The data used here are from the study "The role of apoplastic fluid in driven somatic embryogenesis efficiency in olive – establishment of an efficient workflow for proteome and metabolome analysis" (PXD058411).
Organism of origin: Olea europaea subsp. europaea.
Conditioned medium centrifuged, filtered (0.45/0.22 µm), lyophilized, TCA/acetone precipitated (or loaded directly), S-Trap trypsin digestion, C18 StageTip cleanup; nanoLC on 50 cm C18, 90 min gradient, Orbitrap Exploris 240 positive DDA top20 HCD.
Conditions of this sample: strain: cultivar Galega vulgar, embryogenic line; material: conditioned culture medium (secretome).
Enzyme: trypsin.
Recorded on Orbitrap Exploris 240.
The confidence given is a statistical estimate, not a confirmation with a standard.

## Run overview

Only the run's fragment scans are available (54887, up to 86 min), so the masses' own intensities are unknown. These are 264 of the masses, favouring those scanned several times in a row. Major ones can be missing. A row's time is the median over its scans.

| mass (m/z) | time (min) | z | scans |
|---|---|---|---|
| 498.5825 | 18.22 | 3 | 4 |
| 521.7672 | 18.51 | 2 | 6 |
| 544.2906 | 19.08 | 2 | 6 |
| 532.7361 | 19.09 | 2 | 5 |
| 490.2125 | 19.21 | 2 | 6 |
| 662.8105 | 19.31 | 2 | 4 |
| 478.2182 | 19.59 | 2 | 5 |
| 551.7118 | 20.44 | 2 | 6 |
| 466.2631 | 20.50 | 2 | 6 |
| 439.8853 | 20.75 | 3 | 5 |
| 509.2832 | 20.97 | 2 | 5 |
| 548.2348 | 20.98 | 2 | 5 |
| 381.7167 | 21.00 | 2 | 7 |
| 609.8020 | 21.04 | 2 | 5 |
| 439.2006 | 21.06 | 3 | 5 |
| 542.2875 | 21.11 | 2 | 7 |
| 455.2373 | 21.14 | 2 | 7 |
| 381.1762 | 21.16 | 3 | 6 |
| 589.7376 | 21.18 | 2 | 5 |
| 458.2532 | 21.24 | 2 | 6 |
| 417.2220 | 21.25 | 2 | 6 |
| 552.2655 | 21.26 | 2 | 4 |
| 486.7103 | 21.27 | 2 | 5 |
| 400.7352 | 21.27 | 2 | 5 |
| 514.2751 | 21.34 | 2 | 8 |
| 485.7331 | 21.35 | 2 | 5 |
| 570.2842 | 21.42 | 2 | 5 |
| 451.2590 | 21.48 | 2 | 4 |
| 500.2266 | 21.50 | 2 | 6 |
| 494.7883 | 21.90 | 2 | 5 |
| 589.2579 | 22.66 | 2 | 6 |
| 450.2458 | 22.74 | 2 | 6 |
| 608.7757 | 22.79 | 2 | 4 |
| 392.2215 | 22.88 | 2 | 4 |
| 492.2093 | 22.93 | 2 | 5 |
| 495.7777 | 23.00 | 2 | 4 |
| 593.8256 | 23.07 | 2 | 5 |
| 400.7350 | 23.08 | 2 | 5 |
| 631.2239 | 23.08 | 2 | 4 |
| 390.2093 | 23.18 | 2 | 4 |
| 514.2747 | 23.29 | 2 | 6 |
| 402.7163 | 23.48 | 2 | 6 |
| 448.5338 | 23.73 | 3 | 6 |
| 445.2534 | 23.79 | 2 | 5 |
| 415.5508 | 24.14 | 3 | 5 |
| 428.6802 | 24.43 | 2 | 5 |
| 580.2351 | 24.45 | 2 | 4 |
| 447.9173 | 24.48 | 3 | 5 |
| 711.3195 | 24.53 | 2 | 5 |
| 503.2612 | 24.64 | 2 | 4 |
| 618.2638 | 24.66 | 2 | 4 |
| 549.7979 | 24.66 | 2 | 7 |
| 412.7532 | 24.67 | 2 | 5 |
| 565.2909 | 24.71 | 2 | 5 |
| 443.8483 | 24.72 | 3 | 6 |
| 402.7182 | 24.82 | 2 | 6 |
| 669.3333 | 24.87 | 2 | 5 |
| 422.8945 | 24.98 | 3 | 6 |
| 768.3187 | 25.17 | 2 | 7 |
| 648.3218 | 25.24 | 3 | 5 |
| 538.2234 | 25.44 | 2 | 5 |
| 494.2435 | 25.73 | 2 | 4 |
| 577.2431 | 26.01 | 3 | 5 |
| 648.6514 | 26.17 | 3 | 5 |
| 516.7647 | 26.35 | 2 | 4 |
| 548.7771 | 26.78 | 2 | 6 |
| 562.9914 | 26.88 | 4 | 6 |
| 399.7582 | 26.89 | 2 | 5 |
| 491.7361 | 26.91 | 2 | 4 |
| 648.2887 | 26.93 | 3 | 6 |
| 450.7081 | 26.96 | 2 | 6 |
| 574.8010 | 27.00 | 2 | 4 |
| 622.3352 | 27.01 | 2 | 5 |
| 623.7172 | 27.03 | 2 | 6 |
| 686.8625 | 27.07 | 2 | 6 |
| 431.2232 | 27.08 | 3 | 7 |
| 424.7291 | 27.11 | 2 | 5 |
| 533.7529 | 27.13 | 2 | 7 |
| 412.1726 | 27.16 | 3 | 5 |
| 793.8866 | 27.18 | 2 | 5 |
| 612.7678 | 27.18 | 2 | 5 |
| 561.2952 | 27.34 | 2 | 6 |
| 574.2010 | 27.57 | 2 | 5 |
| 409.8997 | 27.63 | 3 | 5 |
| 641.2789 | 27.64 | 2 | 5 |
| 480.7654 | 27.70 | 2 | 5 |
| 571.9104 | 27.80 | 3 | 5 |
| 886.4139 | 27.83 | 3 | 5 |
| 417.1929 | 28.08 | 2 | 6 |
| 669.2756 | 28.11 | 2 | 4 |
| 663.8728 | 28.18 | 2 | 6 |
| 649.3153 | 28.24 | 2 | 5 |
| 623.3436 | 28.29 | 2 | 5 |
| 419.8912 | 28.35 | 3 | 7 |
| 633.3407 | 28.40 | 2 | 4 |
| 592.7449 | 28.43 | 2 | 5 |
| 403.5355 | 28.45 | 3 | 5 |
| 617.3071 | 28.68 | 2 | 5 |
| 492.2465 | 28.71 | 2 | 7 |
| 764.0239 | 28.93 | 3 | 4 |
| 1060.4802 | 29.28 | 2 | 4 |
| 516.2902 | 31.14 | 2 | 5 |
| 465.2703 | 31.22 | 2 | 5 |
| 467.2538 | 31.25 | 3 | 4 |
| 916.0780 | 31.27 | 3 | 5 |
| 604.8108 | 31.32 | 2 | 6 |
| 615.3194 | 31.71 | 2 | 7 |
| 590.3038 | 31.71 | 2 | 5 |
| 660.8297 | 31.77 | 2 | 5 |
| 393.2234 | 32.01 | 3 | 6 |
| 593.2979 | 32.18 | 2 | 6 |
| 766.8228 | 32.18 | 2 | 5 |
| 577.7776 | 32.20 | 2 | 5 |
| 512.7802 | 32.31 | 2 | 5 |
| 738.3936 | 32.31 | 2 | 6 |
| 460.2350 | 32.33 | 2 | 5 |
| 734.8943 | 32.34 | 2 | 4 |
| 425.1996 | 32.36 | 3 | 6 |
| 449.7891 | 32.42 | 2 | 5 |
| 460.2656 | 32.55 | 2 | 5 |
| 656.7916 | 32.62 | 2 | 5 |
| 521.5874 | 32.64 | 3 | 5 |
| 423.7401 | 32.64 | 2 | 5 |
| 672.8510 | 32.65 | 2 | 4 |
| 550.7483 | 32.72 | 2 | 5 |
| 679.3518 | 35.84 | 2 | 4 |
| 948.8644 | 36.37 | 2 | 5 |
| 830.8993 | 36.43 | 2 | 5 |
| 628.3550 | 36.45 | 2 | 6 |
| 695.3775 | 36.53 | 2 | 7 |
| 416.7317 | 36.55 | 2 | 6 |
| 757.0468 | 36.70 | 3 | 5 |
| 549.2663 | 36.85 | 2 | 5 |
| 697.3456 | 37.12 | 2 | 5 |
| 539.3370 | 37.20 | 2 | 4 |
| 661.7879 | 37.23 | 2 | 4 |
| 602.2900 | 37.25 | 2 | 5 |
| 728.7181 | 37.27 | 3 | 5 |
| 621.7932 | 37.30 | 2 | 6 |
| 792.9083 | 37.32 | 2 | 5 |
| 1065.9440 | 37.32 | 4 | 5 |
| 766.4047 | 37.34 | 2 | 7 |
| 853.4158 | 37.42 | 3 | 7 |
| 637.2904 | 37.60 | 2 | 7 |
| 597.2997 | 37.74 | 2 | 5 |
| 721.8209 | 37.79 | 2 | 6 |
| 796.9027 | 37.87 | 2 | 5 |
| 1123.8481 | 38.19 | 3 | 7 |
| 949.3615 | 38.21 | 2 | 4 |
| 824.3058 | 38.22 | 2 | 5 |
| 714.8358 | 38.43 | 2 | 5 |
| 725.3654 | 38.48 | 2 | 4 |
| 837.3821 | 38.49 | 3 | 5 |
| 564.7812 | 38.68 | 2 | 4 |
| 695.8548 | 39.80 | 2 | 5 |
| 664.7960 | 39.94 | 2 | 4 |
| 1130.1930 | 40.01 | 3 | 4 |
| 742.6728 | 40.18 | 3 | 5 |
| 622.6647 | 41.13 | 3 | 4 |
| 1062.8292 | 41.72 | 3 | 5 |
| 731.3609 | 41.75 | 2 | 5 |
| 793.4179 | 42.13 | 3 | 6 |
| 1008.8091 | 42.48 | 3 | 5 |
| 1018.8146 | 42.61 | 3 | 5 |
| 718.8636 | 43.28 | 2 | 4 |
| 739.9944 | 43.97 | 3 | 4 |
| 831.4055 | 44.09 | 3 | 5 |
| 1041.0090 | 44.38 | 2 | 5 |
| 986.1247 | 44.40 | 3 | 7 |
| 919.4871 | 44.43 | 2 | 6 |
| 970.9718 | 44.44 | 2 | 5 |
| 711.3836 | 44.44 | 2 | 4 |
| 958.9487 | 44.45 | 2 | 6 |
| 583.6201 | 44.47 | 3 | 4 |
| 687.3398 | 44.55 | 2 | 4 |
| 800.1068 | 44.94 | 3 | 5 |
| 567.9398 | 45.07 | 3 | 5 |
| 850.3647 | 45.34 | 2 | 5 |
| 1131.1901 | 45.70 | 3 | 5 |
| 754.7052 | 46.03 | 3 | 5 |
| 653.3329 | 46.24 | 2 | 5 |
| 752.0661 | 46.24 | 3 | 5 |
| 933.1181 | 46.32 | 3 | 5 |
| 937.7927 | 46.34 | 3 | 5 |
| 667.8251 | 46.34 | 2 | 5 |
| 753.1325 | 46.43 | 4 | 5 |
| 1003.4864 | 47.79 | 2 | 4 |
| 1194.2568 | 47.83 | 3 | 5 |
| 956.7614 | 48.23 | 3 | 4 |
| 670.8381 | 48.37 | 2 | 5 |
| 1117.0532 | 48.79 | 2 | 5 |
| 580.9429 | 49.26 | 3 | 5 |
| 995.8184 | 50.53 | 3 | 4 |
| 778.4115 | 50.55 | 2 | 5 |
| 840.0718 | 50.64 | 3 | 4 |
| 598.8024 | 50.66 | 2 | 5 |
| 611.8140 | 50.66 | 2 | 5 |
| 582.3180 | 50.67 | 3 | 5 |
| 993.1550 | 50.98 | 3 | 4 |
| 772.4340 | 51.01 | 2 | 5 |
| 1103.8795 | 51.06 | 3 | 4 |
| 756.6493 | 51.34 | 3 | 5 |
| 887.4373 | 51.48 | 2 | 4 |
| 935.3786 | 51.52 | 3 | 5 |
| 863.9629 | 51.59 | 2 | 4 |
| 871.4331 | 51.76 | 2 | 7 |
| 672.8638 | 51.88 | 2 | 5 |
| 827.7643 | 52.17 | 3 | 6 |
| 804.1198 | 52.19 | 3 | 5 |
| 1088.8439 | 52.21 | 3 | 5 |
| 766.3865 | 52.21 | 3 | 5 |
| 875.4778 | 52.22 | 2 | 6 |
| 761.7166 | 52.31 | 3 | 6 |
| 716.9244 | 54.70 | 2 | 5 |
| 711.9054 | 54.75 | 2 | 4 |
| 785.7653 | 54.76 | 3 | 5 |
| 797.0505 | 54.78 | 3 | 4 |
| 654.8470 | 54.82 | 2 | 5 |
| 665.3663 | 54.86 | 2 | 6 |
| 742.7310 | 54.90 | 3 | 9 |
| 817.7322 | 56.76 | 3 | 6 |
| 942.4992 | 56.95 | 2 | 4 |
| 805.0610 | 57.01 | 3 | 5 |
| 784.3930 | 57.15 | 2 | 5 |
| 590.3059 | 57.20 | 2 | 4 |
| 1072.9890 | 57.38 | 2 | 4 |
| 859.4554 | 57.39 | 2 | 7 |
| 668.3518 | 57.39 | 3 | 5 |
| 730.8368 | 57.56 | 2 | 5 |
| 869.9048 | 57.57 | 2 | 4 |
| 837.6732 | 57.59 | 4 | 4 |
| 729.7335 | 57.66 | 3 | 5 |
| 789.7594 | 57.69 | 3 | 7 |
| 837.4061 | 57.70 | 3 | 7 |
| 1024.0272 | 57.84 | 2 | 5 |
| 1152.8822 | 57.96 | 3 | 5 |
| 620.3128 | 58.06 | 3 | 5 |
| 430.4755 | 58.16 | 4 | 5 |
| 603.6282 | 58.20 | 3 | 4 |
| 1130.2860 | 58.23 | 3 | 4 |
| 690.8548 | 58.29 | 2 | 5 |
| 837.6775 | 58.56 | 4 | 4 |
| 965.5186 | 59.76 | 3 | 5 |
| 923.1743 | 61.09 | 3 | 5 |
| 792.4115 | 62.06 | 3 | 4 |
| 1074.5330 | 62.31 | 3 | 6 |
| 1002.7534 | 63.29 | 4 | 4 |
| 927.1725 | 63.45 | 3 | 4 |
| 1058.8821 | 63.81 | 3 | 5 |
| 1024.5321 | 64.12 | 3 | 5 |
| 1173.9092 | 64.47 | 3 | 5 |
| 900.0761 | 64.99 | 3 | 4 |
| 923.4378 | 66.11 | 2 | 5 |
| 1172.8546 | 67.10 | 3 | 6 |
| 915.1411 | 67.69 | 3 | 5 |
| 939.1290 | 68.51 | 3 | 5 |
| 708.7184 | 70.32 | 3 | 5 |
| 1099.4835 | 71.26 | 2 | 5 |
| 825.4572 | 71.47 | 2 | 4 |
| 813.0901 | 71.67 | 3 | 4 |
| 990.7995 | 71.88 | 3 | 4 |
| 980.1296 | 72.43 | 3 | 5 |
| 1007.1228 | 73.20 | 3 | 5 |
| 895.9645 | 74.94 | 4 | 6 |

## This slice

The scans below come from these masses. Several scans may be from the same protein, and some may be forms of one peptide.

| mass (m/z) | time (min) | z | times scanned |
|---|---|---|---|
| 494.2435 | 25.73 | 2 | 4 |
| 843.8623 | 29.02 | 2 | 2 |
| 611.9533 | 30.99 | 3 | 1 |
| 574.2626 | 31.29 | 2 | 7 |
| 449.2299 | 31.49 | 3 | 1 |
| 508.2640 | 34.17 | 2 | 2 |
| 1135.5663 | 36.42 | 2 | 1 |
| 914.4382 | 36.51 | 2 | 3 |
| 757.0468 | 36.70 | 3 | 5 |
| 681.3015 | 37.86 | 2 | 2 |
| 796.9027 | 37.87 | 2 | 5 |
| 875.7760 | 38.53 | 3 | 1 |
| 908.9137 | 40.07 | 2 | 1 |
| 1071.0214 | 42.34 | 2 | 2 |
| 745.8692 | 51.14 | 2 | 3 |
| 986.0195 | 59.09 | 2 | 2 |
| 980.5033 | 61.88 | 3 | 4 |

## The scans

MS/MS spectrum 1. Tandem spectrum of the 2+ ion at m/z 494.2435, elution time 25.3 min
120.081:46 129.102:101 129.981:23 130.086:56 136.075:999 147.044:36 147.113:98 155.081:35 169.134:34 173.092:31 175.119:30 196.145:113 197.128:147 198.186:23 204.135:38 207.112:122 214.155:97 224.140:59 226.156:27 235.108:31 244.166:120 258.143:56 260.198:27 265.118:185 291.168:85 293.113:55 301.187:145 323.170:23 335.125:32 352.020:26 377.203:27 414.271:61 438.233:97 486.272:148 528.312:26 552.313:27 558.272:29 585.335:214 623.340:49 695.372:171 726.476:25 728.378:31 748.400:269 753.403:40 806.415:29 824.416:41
What each peak is:
120.081	F immonium
129.102	y1-18
130.086	y1-17
136.075	Y immonium
147.113	y1
204.135	y2
207.112	internal FS-28
235.108	internal FS
258.143	internal SGI
265.118	a2
291.168	y3
293.113	b2
438.233	y4
695.372	y7
806.415	y8-18
824.416	y8
Proposed peptides:
- YESGIFSGK, near certain

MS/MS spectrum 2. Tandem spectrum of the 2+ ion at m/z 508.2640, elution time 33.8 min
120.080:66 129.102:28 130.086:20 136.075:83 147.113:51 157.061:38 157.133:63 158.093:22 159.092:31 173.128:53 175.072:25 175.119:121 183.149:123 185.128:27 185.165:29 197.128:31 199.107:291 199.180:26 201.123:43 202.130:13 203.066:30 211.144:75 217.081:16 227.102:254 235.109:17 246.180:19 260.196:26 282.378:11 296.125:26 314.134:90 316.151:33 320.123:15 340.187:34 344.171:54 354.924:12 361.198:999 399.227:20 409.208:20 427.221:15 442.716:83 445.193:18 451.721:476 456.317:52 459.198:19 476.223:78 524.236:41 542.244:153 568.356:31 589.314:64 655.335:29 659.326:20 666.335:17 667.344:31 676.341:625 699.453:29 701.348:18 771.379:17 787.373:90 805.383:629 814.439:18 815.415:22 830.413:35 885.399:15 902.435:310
What each peak is:
158.093	y1-17
159.092	W immonium
173.128	internal SI-28
175.119	y1
183.149	a2
199.107	internal PE-28
201.123	internal SI
211.144	b2
217.081	internal ES
227.102	internal PE
296.125	internal PES-18
314.134	internal PES
316.151	internal SID
340.187	b3
344.171	y2-17
361.198	y2
399.227	a4
409.208	b4-18
427.221	b4
442.716	y7-18^2
445.193	internal ESID
451.721	y7^2
459.198	y3-17
476.223	y3
542.244	internal PESID
589.314	y4
655.335	b6
676.341	y5
787.373	y6-18
805.383	y6
902.435	y7
Proposed peptides:
- LPESIDWR, near certain

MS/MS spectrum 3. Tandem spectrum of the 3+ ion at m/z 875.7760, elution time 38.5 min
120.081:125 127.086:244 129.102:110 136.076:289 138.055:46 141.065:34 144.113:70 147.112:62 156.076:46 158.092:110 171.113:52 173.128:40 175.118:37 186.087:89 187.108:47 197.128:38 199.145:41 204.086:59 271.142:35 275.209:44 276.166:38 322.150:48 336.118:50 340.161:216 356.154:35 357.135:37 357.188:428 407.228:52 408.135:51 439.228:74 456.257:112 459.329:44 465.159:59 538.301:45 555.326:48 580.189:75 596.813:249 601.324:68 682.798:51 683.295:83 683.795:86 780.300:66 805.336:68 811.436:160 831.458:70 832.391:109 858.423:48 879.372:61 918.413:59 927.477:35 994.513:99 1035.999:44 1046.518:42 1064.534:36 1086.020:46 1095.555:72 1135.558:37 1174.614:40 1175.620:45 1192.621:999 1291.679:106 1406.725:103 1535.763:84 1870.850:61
What each peak is:
129.102	y1-18
136.076	Y immonium
147.112	y1
158.092	a2
186.087	b2
187.108	internal VS
197.128	internal VP
199.145	internal VV
275.209	y2
336.118	internal DGY
340.161	b3-17
357.188	b3
407.228	y7-18^2
439.228	b4-17
456.257	b4
459.329	y4
465.159	internal DGYE
538.301	b5-17
555.326	b5
596.813	y10^2
831.458	y7
927.477	b9
994.513	y8
1035.999	y18^2
1095.555	y9
1174.614	y10-18
1175.620	y10-18 iso1
1192.621	y10
1291.679	y11
1406.725	y12
1535.763	y13
1870.850	y16
Proposed peptides:
- NAK[Carbamyl]VVSIDGYEDVPTYNEEALKK, very likely

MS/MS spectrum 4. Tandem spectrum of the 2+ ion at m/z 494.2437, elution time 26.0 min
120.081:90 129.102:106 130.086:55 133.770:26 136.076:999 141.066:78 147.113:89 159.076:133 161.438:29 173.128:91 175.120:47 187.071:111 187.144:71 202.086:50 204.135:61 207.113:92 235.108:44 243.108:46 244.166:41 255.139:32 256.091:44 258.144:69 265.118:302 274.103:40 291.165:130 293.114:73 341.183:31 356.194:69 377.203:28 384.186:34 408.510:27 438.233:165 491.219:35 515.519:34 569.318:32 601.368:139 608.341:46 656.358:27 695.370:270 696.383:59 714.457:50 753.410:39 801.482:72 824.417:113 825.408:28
The same precursor as scan 1. Shared peaks include scan 1's b2, y1, y2, y3, y4, y7 and y8.
What each peak is:
120.081	F immonium
129.102	y1-18
130.086	y1-17
136.076	Y immonium
147.113	y1
204.135	y2
207.113	internal FS-28
235.108	internal FS
258.144	internal SGI
265.118	a2
274.103	internal ESG
291.165	y3
293.114	b2
438.233	y4
608.341	y6
695.370	y7
824.417	y8
Proposed peptides:
- YESGIFSGK, near certain

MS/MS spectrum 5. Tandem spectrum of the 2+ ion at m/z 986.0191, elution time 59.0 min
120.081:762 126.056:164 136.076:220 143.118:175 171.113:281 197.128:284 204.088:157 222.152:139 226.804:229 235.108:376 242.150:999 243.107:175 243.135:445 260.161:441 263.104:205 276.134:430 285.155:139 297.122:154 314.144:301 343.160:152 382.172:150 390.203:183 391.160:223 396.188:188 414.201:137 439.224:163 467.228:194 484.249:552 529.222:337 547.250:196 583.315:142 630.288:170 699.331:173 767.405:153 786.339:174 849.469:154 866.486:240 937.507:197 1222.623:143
What each peak is:
120.081	F immonium
143.118	a2
171.113	b2
197.128	internal PV
235.108	internal DF-28
242.150	b3
243.107	internal NQ
243.135	y2-17
260.161	y2
263.104	internal DF
276.134	internal FQ
285.155	internal VAN
314.144	internal ANQ
343.160	internal VEGG
390.203	y3-17
391.160	internal DFQ
467.228	b5-17
484.249	b5
767.405	b8
866.486	b9
937.507	b10
1222.623	b13
Proposed peptides:
- AVANQPVSVAVEGGGIDFQL, very likely

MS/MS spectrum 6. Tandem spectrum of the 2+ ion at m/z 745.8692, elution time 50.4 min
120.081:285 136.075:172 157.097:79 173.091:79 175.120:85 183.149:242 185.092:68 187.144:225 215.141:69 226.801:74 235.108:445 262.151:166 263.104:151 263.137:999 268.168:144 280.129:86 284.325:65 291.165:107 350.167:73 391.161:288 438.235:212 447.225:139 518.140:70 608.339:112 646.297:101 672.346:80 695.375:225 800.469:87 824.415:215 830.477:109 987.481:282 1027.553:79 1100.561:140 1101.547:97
Compared with scan 4, this peptide measures about 503.25 Da heavier. Shared peaks include that scan's y3, y4, y6, y7 and y8.
What each peak is:
120.081	F immonium
136.075	Y immonium
235.108	a2
263.104	b2
291.165	y3
391.161	b3
438.235	y4
608.339	y6
695.375	y7
824.415	y8
987.481	y9
1100.561	y10
Proposed peptides:
- DFQLYESGIFSGK, very likely

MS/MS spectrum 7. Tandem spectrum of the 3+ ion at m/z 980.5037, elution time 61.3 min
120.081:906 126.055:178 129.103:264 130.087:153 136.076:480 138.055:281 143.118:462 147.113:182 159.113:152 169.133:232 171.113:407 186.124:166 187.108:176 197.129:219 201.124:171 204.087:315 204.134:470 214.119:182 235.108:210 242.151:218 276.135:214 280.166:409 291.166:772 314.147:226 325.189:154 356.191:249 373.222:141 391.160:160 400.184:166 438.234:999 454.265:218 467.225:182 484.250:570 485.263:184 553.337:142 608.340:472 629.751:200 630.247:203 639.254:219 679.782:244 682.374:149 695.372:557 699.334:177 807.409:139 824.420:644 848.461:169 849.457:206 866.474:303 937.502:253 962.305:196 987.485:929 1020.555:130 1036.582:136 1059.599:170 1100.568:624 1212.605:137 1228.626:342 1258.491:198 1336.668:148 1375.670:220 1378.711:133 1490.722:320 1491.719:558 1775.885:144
Relative to scan 5, this peptide measures about 968.47 Da heavier. The peaks in common include scan 5's b2, b3, b5, b9 and b10. Shifted by that mass: scan 5's y2 to 1228.626 (y11 here).
What each peak is:
120.081	F immonium
129.103	y1-18
130.087	y1-17
136.076	Y immonium
143.118	a2
147.113	y1
169.133	internal PV-28
171.113	b2
186.124	y2-18
187.108	y2-17
197.129	internal PV
204.134	y2
235.108	internal FS
242.151	b3
276.135	internal FQ
291.166	y3
314.147	internal ANQ
325.189	internal QPV
356.191	b4
391.160	internal DFQ
438.234	y4
454.265	internal PVSVA
467.225	b5-17
484.250	b5
553.337	internal PVSVAV
608.340	y6
695.372	y7
824.420	y8
848.461	b9-18
849.457	b9-17
866.474	b9
937.502	b10
987.485	y9
1036.582	b11
1100.568	y10
1228.626	y11
1336.668	b15
1375.670	y12
1490.722	y13
1491.719	y13 iso1
Proposed peptides:
- AVANQPVSVAVEGGGIDFQLYESGIFSGK, near certain

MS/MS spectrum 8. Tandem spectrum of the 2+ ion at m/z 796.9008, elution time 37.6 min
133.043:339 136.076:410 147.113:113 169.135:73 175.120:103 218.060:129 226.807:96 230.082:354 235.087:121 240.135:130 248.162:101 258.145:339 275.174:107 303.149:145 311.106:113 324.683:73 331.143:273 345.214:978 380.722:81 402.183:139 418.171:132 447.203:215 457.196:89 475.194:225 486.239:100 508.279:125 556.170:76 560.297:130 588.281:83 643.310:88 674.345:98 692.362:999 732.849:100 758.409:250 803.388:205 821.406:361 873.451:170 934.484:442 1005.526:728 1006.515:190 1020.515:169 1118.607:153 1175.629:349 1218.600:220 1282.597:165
What each peak is:
133.043	C(cam) immonium
136.076	Y immonium
147.113	y1
218.060	internal C[Carbamidomethyl]G
240.135	b3-18
248.162	y2
258.145	b3
331.143	internal GLC[Carbamidomethyl]
345.214	y3
402.183	internal C[Carbamidomethyl]GIA
418.171	b4
447.203	a5
475.194	b5
508.279	y4
588.281	b6
674.345	y6-18
692.362	y6
803.388	y7-18
821.406	y7
934.484	y8
1005.526	y9
1118.607	y10
1175.629	y11
Proposed peptides:
- SGLC[Carbamidomethyl]GIAIEPSYPTK, near certain

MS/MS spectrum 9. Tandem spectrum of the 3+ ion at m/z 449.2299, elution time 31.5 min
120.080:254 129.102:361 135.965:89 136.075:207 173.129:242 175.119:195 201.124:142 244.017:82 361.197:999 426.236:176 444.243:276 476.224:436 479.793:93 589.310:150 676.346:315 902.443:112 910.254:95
Relative to scan 2, the neutral mass is about 330.15 Da heavier. The peaks in common include scan 2's y1, y2, y3, y4, y5 and y7.
What each peak is:
173.129	internal SI-28
175.119	y1
201.124	internal SI
361.197	y2
426.236	b4-18
444.243	b4
476.224	y3
589.310	y4
676.346	y5
902.443	y7
Proposed peptides:
- SDKLPESIDWR, near certain

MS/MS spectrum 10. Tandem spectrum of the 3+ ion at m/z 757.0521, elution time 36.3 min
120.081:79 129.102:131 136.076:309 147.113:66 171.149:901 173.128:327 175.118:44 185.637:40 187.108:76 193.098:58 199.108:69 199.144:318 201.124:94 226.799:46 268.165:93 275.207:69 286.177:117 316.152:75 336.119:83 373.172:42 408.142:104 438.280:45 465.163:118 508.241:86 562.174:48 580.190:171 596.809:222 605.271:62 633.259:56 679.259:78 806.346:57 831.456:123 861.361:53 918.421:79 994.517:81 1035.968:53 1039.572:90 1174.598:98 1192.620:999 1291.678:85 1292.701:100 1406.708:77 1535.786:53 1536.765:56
Against scan 3, the neutral mass is about 356.17 Da lighter. Shared peaks include scan 3's y1, y2, y7, y8, y10, y10^2, y11 and y12.
What each peak is:
129.102	y1-18
136.076	Y immonium
147.113	y1
171.149	a2
173.128	internal SI-28
187.108	internal VS
199.108	internal PT
199.144	b2
201.124	internal SI
268.165	b3-18
275.207	y2
286.177	b3
316.152	internal SID
336.119	internal DGY
373.172	internal SIDG
408.142	internal YED
465.163	internal DGYE
596.809	y10^2
831.456	y7
994.517	y8
1174.598	y10-18
1192.620	y10
1291.678	y11
1406.708	y12
Proposed peptides:
- VVSIDGYEDVPTYNEEALKK, very likely

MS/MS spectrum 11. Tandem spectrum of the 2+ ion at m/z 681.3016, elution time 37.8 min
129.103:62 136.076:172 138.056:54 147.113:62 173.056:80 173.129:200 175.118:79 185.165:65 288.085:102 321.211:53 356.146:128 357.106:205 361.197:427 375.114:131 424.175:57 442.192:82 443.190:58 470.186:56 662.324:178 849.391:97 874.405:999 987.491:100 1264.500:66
What each peak is:
173.056	b2
175.118	y1
288.085	b3
357.106	b4-18
361.197	y2
375.114	b4
470.186	b5-18
662.324	y5
874.405	y7
987.491	y8
Proposed peptides:
- DGDSLPDSVDWR, near certain

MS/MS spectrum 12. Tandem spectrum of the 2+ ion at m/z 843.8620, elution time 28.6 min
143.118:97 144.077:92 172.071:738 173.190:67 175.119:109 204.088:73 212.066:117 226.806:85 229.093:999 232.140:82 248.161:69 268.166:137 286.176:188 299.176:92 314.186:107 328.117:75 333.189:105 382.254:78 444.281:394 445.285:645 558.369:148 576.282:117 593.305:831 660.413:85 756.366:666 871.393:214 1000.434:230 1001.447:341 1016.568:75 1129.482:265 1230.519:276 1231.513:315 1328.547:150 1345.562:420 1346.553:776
What each peak is:
144.077	a2
172.071	b2
175.119	y1
212.066	b3-17
229.093	b3
232.140	y2
333.189	y3
576.282	y5-17
593.305	y5
756.366	y6
871.393	y7
1000.434	y8
1129.482	y9
1230.519	y10
1231.513	y10 iso1
1345.562	y11
Proposed peptides:
- NGGIDTEEDYPYTGR, near certain

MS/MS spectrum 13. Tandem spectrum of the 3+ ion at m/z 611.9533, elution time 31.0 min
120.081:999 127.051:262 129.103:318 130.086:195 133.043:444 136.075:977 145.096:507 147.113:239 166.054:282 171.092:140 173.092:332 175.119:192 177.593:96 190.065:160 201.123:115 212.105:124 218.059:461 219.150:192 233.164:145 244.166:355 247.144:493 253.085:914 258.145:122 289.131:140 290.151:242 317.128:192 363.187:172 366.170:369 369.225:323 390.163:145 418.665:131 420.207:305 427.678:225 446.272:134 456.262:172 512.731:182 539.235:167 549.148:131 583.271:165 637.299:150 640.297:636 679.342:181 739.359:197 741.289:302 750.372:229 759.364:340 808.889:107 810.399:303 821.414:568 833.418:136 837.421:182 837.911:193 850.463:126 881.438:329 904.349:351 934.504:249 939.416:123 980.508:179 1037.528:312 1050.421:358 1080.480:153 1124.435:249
What each peak is:
129.103	y1-18
130.086	y1-17
133.043	a1
136.075	Y immonium
147.113	y1
173.092	y3-18^2
190.065	a2
218.059	b2
258.145	y2-18
289.131	a3
317.128	b3
363.187	y3
390.163	b7-18^2
418.665	b8-18^2
420.207	y4
427.678	b8^2
512.731	b10^2
539.235	b11-18^2
583.271	y5
640.297	y6
739.359	y7
750.372	y15-18^2
759.364	y15^2
808.889	y16^2
810.399	y8
837.421	y17^2
881.438	y9
980.508	y10
1037.528	y11
Proposed peptides:
- C[Carbamidomethyl]GVDLDHGVAAVGYGSEK, near certain

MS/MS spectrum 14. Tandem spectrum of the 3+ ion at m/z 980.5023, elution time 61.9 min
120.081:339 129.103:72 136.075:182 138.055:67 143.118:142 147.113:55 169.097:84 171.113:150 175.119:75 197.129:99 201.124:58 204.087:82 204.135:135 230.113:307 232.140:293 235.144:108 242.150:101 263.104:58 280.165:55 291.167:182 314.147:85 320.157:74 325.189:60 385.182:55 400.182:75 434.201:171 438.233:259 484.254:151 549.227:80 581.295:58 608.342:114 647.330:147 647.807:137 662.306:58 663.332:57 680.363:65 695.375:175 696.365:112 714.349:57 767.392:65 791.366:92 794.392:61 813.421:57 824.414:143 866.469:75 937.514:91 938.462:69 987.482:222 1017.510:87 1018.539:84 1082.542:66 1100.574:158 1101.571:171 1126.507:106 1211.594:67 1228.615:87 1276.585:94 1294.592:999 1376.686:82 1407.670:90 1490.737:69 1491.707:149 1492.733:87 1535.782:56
The same precursor as scan 7. Recurring here: scan 7's y4, y6, y7, y8, y9, y10, y11 and y13.
What each peak is:
120.081	F immonium
129.103	y1-18
136.075	Y immonium
143.118	a2
147.113	y1
171.113	b2
197.129	internal PV
204.135	y2
242.150	b3
263.104	internal DF
291.167	y3
314.147	internal ANQ
325.189	internal QPV
438.233	y4
484.254	b5
581.295	b6
608.342	y6
680.363	b7
695.375	y7
767.392	b8
824.414	y8
866.469	b9
937.514	b10
987.482	y9
1082.542	y10-18
1100.574	y10
1101.571	y10 iso1
1211.594	y11-17
1228.615	y11
1376.686	y27-17^2
1490.737	y13
Proposed peptides:
- AVANQPVSVAVEGGGIDFQLYESGIFSGK, near certain

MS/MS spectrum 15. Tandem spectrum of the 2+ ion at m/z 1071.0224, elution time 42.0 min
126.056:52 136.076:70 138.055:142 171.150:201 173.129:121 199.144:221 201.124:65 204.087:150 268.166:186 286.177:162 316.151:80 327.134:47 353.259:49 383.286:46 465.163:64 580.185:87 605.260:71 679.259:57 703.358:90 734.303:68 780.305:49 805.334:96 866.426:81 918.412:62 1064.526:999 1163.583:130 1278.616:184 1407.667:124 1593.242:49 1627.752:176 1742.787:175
Against scan 10, this peptide measures about 128.10 Da lighter. Recurring here: that scan's b2 and b3. Moved by the same mass: that scan's y7 to 703.358 (y6 here), y8 to 866.426 (y7 here), y10 to 1064.526 (y9 here), y11 to 1163.583 (y10 here), y12 to 1278.616 (y11 here).
What each peak is:
136.076	Y immonium
171.150	a2
173.129	internal SI-28
199.144	b2
201.124	internal SI
268.166	b3-18
286.177	b3
316.151	internal SID
465.163	internal DGYE
605.260	internal PTYNE
703.358	y6
734.303	internal PTYNEE
866.426	y7
1064.526	y9
1163.583	y10
1278.616	y11
1407.667	y12
1627.752	y14
1742.787	y15
Proposed peptides:
- VVSIDGYEDVPTYNEEALK, near certain

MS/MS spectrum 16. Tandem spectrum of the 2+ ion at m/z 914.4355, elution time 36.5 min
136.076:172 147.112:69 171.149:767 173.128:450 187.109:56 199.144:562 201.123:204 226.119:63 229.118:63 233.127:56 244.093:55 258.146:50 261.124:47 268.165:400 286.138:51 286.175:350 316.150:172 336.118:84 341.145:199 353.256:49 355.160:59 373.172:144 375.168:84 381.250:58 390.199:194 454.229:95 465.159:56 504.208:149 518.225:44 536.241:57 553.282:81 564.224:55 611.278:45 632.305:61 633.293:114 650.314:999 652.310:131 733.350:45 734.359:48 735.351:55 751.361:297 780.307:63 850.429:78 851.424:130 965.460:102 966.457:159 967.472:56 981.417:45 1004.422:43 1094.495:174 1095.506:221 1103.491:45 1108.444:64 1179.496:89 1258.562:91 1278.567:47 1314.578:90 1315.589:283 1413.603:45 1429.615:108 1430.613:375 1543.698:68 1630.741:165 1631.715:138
What each peak is:
136.076	Y immonium
147.112	y1
171.149	a2
173.128	internal SI-28
187.109	internal VS
199.144	b2
201.123	internal SI
229.118	internal ID
233.127	internal PY-28
244.093	internal NE
258.146	y2-18
261.124	internal PY
268.165	b3-18
286.138	internal IDG
286.175	b3
316.150	internal SID
336.118	internal DGY
373.172	y3-17
375.168	internal PYN
381.250	b4-18
390.199	y3
465.159	internal DGYE
504.208	internal PYNE
536.241	y4-17
632.305	y5-18
633.293	y5-17
650.314	y5
733.350	y6-18
751.361	y6
850.429	y7
965.460	y8
1094.495	y9
1095.506	y9 iso1
1314.578	y11
1429.615	y12
Proposed peptides:
- VVSIDGYEDVTPYNEK, near certain

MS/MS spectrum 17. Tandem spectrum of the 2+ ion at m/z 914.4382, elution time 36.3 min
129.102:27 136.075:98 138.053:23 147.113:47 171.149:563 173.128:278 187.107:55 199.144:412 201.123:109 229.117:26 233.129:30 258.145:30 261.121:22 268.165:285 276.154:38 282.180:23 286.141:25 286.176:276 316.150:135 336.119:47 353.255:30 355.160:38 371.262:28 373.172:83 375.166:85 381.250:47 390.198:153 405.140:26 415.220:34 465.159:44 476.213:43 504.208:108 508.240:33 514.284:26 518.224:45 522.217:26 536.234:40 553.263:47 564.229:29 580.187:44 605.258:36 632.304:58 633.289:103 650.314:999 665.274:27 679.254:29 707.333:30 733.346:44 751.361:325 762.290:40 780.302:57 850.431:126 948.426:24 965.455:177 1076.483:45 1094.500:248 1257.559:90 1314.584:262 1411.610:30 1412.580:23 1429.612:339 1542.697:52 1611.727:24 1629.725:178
The same precursor as scan 16 and at about the same time. The peaks in common include that scan's y3, y5, y6, y7, y8, y9, y11 and y12.
What each peak is:
129.102	y1-18
136.075	Y immonium
147.113	y1
171.149	a2
173.128	internal SI-28
187.107	internal VS
199.144	b2
201.123	internal SI
229.117	internal ID
233.129	internal PY-28
258.145	y2-18
261.121	internal PY
268.165	b3-18
276.154	y2
286.141	internal IDG
286.176	b3
316.150	internal SID
336.119	internal DGY
373.172	y3-17
375.166	internal PYN
381.250	b4-18
390.198	y3
415.220	internal VSID
465.159	internal DGYE
476.213	internal TPYN
504.208	internal PYNE
514.284	b5
536.234	y4-17
553.263	y4
632.304	y5-18
633.289	y5-17
650.314	y5
733.346	y6-18
751.361	y6
850.431	y7
948.426	y8-17
965.455	y8
1076.483	y9-18
1094.500	y9
1257.559	y10
1314.584	y11
1411.610	y12-18
1412.580	y12-17
1429.612	y12
1542.697	y13
1611.727	y14-18
1629.725	y14
Proposed peptides:
- VVSIDGYEDVTPYNEK, near certain

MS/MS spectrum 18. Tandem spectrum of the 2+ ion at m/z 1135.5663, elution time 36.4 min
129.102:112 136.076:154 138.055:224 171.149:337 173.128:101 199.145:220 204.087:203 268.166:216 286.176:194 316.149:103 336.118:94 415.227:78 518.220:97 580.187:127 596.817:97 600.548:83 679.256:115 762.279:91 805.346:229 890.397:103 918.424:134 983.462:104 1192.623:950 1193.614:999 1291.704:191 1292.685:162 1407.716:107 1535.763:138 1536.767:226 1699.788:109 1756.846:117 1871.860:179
Compared with scan 10, this peptide measures about 0.98 Da heavier. Shared peaks include scan 10's b2 and b3. Moved by the same mass: scan 10's y10 to 1193.614, y11 to 1292.685, y12 to 1407.716.
What each peak is:
129.102	y1-18
136.076	Y immonium
171.149	a2
199.145	b2
268.166	b3-18
286.176	b3
1193.614	y10
1292.685	y11
1407.716	y12
1536.767	y13
1699.788	y14
1756.846	y15
1871.860	y16
Proposed peptides:
- VVSIDGYEDVPTYN[Deamidated]EEALKK, toss-up

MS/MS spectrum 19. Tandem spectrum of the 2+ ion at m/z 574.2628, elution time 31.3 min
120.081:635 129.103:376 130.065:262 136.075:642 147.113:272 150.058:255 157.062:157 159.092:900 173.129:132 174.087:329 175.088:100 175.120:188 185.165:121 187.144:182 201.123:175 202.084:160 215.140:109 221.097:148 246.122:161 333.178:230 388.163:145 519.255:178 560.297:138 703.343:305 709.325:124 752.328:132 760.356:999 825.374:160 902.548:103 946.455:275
What each peak is:
129.103	y1-18
147.113	y1
159.092	W immonium
174.087	a2
202.084	b2
333.178	y3
388.163	b3
519.255	y4
703.343	y6
760.356	y7
946.455	y8
Proposed peptides:
- NSWGPSWGEK, near certain

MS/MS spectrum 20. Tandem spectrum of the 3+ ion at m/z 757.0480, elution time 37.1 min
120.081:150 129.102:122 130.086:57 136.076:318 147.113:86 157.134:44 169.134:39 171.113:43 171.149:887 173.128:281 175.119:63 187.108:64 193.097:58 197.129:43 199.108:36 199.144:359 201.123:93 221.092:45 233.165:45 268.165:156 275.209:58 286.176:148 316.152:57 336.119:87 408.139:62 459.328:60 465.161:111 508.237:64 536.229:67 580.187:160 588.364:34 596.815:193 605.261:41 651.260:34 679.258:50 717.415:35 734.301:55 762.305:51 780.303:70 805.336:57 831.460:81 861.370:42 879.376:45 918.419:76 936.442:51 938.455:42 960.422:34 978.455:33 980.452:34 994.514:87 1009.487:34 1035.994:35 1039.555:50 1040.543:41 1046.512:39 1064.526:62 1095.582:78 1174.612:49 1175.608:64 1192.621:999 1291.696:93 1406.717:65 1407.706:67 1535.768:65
The same precursor as scan 10. Recurring here: scan 10's y1, y2, y7, y8, y10, y10^2, y11 and y12.
What each peak is:
129.102	y1-18
130.086	y1-17
136.076	Y immonium
147.113	y1
169.134	internal VP-28
171.113	internal PT-28
171.149	a2
173.128	internal SI-28
187.108	internal VS
193.097	internal GY-28
197.129	internal VP
199.108	internal PT
199.144	b2
201.123	internal SI
221.092	internal GY
268.165	b3-18
275.209	y2
286.176	b3
316.152	internal SID
336.119	internal DGY
408.139	internal YED
459.328	y4
465.161	internal DGYE
588.364	y5
596.815	y10^2
605.261	internal PTYNE
717.415	y6
734.301	internal PTYNEE
831.460	y7
960.422	b9-18
978.455	b9
994.514	y8
1035.994	y18^2
1095.582	y9
1174.612	y10-18
1175.608	y10-17
1192.621	y10
1291.696	y11
1406.717	y12
1535.768	y13
Proposed peptides:
- VVSIDGYEDVPTYNEEALKK, near certain

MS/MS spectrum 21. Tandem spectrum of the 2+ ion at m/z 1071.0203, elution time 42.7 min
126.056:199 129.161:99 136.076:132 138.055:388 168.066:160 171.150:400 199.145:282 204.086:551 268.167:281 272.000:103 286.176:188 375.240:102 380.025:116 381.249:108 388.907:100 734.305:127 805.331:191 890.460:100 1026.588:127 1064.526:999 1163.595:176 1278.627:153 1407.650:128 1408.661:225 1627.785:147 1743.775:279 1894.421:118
Same precursor as scan 15. Recurring here: scan 15's b2, b3, y9, y10, y11 and y12.
What each peak is:
136.076	Y immonium
171.150	a2
199.145	b2
268.167	b3-18
286.176	b3
381.249	b4-18
734.305	internal PTYNEE
1064.526	y9
1163.595	y10
1278.627	y11
1407.650	y12
Proposed peptides:
- VVSIDGYEDVPTYNEEALK, very likely

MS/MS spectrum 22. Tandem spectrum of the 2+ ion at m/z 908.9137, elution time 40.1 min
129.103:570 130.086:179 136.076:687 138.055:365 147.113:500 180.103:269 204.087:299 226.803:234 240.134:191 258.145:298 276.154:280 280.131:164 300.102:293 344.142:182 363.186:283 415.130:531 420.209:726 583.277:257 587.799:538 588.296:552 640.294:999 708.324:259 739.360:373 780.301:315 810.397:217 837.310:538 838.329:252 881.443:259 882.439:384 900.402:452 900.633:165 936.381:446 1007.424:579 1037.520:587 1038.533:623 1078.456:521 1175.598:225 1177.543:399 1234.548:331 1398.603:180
Against scan 13, the neutral mass is about 17.03 Da lighter. Shared peaks include that scan's y3, y4, y5, y6, y7, y8, y9 and y11. Moved by the same mass: scan 13's b3 to 300.102.
What each peak is:
129.103	y1-18
130.086	y1-17
136.076	Y immonium
147.113	y1
258.145	y2-18
276.154	y2
300.102	b3
363.186	y3
415.130	b4
420.209	y4
583.277	y5
587.799	y12^2
588.296	y12^2 iso1
640.294	y6
739.360	y7
780.301	b7
810.397	y8
837.310	b8
881.443	y9
900.402	prec-17^2
936.381	b9
1007.424	b10
1037.520	y11
1078.456	b11
1177.543	b12
1234.548	b13
Proposed peptides:
- C[Pyro-carbamidomethyl]GVDLDHGVAAVGYGSEK, likely

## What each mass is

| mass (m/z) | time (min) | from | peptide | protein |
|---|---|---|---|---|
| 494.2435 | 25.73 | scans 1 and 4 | YESGIFSGK | Actinidain (A0A8S0SY79) |
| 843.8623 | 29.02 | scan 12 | NGGIDTEEDYPYTGR | Actinidain (A0A8S0SY79) |
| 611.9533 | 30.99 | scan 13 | C[Carbamidomethyl]GVDLDHGVAAVGYGSEK | Actinidain (A0A8S0SY79) |
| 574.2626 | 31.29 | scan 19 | NSWGPSWGEK | Actinidain (A0A8S0SY79) |
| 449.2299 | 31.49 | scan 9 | SDKLPESIDWR | Actinidain (A0A8S0SY79) |
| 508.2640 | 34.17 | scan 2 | LPESIDWR | Actinidain (A0A8S0SY79) |
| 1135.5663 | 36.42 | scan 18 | VVSIDGYEDVPTYN[Deamidated]EEALKK (uncertain) | Actinidain (A0A8S0SY79), if the peptide is right |
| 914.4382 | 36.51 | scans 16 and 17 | VVSIDGYEDVTPYNEK | a variant or close relative of Actinidain (A0A8S0SY79) |
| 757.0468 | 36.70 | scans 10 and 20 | VVSIDGYEDVPTYNEEALKK | Actinidain (A0A8S0SY79) |
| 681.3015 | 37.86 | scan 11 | DGDSLPDSVDWR | a variant or close relative of Actinidain (A0A8S0SY79) |
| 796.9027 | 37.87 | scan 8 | SGLC[Carbamidomethyl]GIAIEPSYPTK | Actinidain (A0A8S0SY79) |
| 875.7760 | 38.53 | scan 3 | NAK[Carbamyl]VVSIDGYEDVPTYNEEALKK | Actinidain (A0A8S0SY79) |
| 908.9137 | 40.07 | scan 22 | C[Pyro-carbamidomethyl]GVDLDHGVAAVGYGSEK (uncertain) | Actinidain (A0A8S0SY79), if the peptide is right |
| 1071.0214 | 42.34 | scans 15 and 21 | VVSIDGYEDVPTYNEEALK | Actinidain (A0A8S0SY79) |
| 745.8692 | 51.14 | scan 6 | DFQLYESGIFSGK | Actinidain (A0A8S0SY79) |
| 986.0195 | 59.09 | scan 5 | AVANQPVSVAVEGGGIDFQL | Actinidain (A0A8S0SY79) |
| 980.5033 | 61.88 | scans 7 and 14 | AVANQPVSVAVEGGGIDFQLYESGIFSGK | Actinidain (A0A8S0SY79) |

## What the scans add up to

- Scans 1, 2, 3, 4, 5, 6, 7, 8, 9, 10, 11, 12, 13, 14, 15, 16, 17, 19, 20 and 21: 15 peptides of Actinidain (OLEA9_A100865, A0A8S0SY79) or of its close relatives. Scans 18 and 22 may belong here too.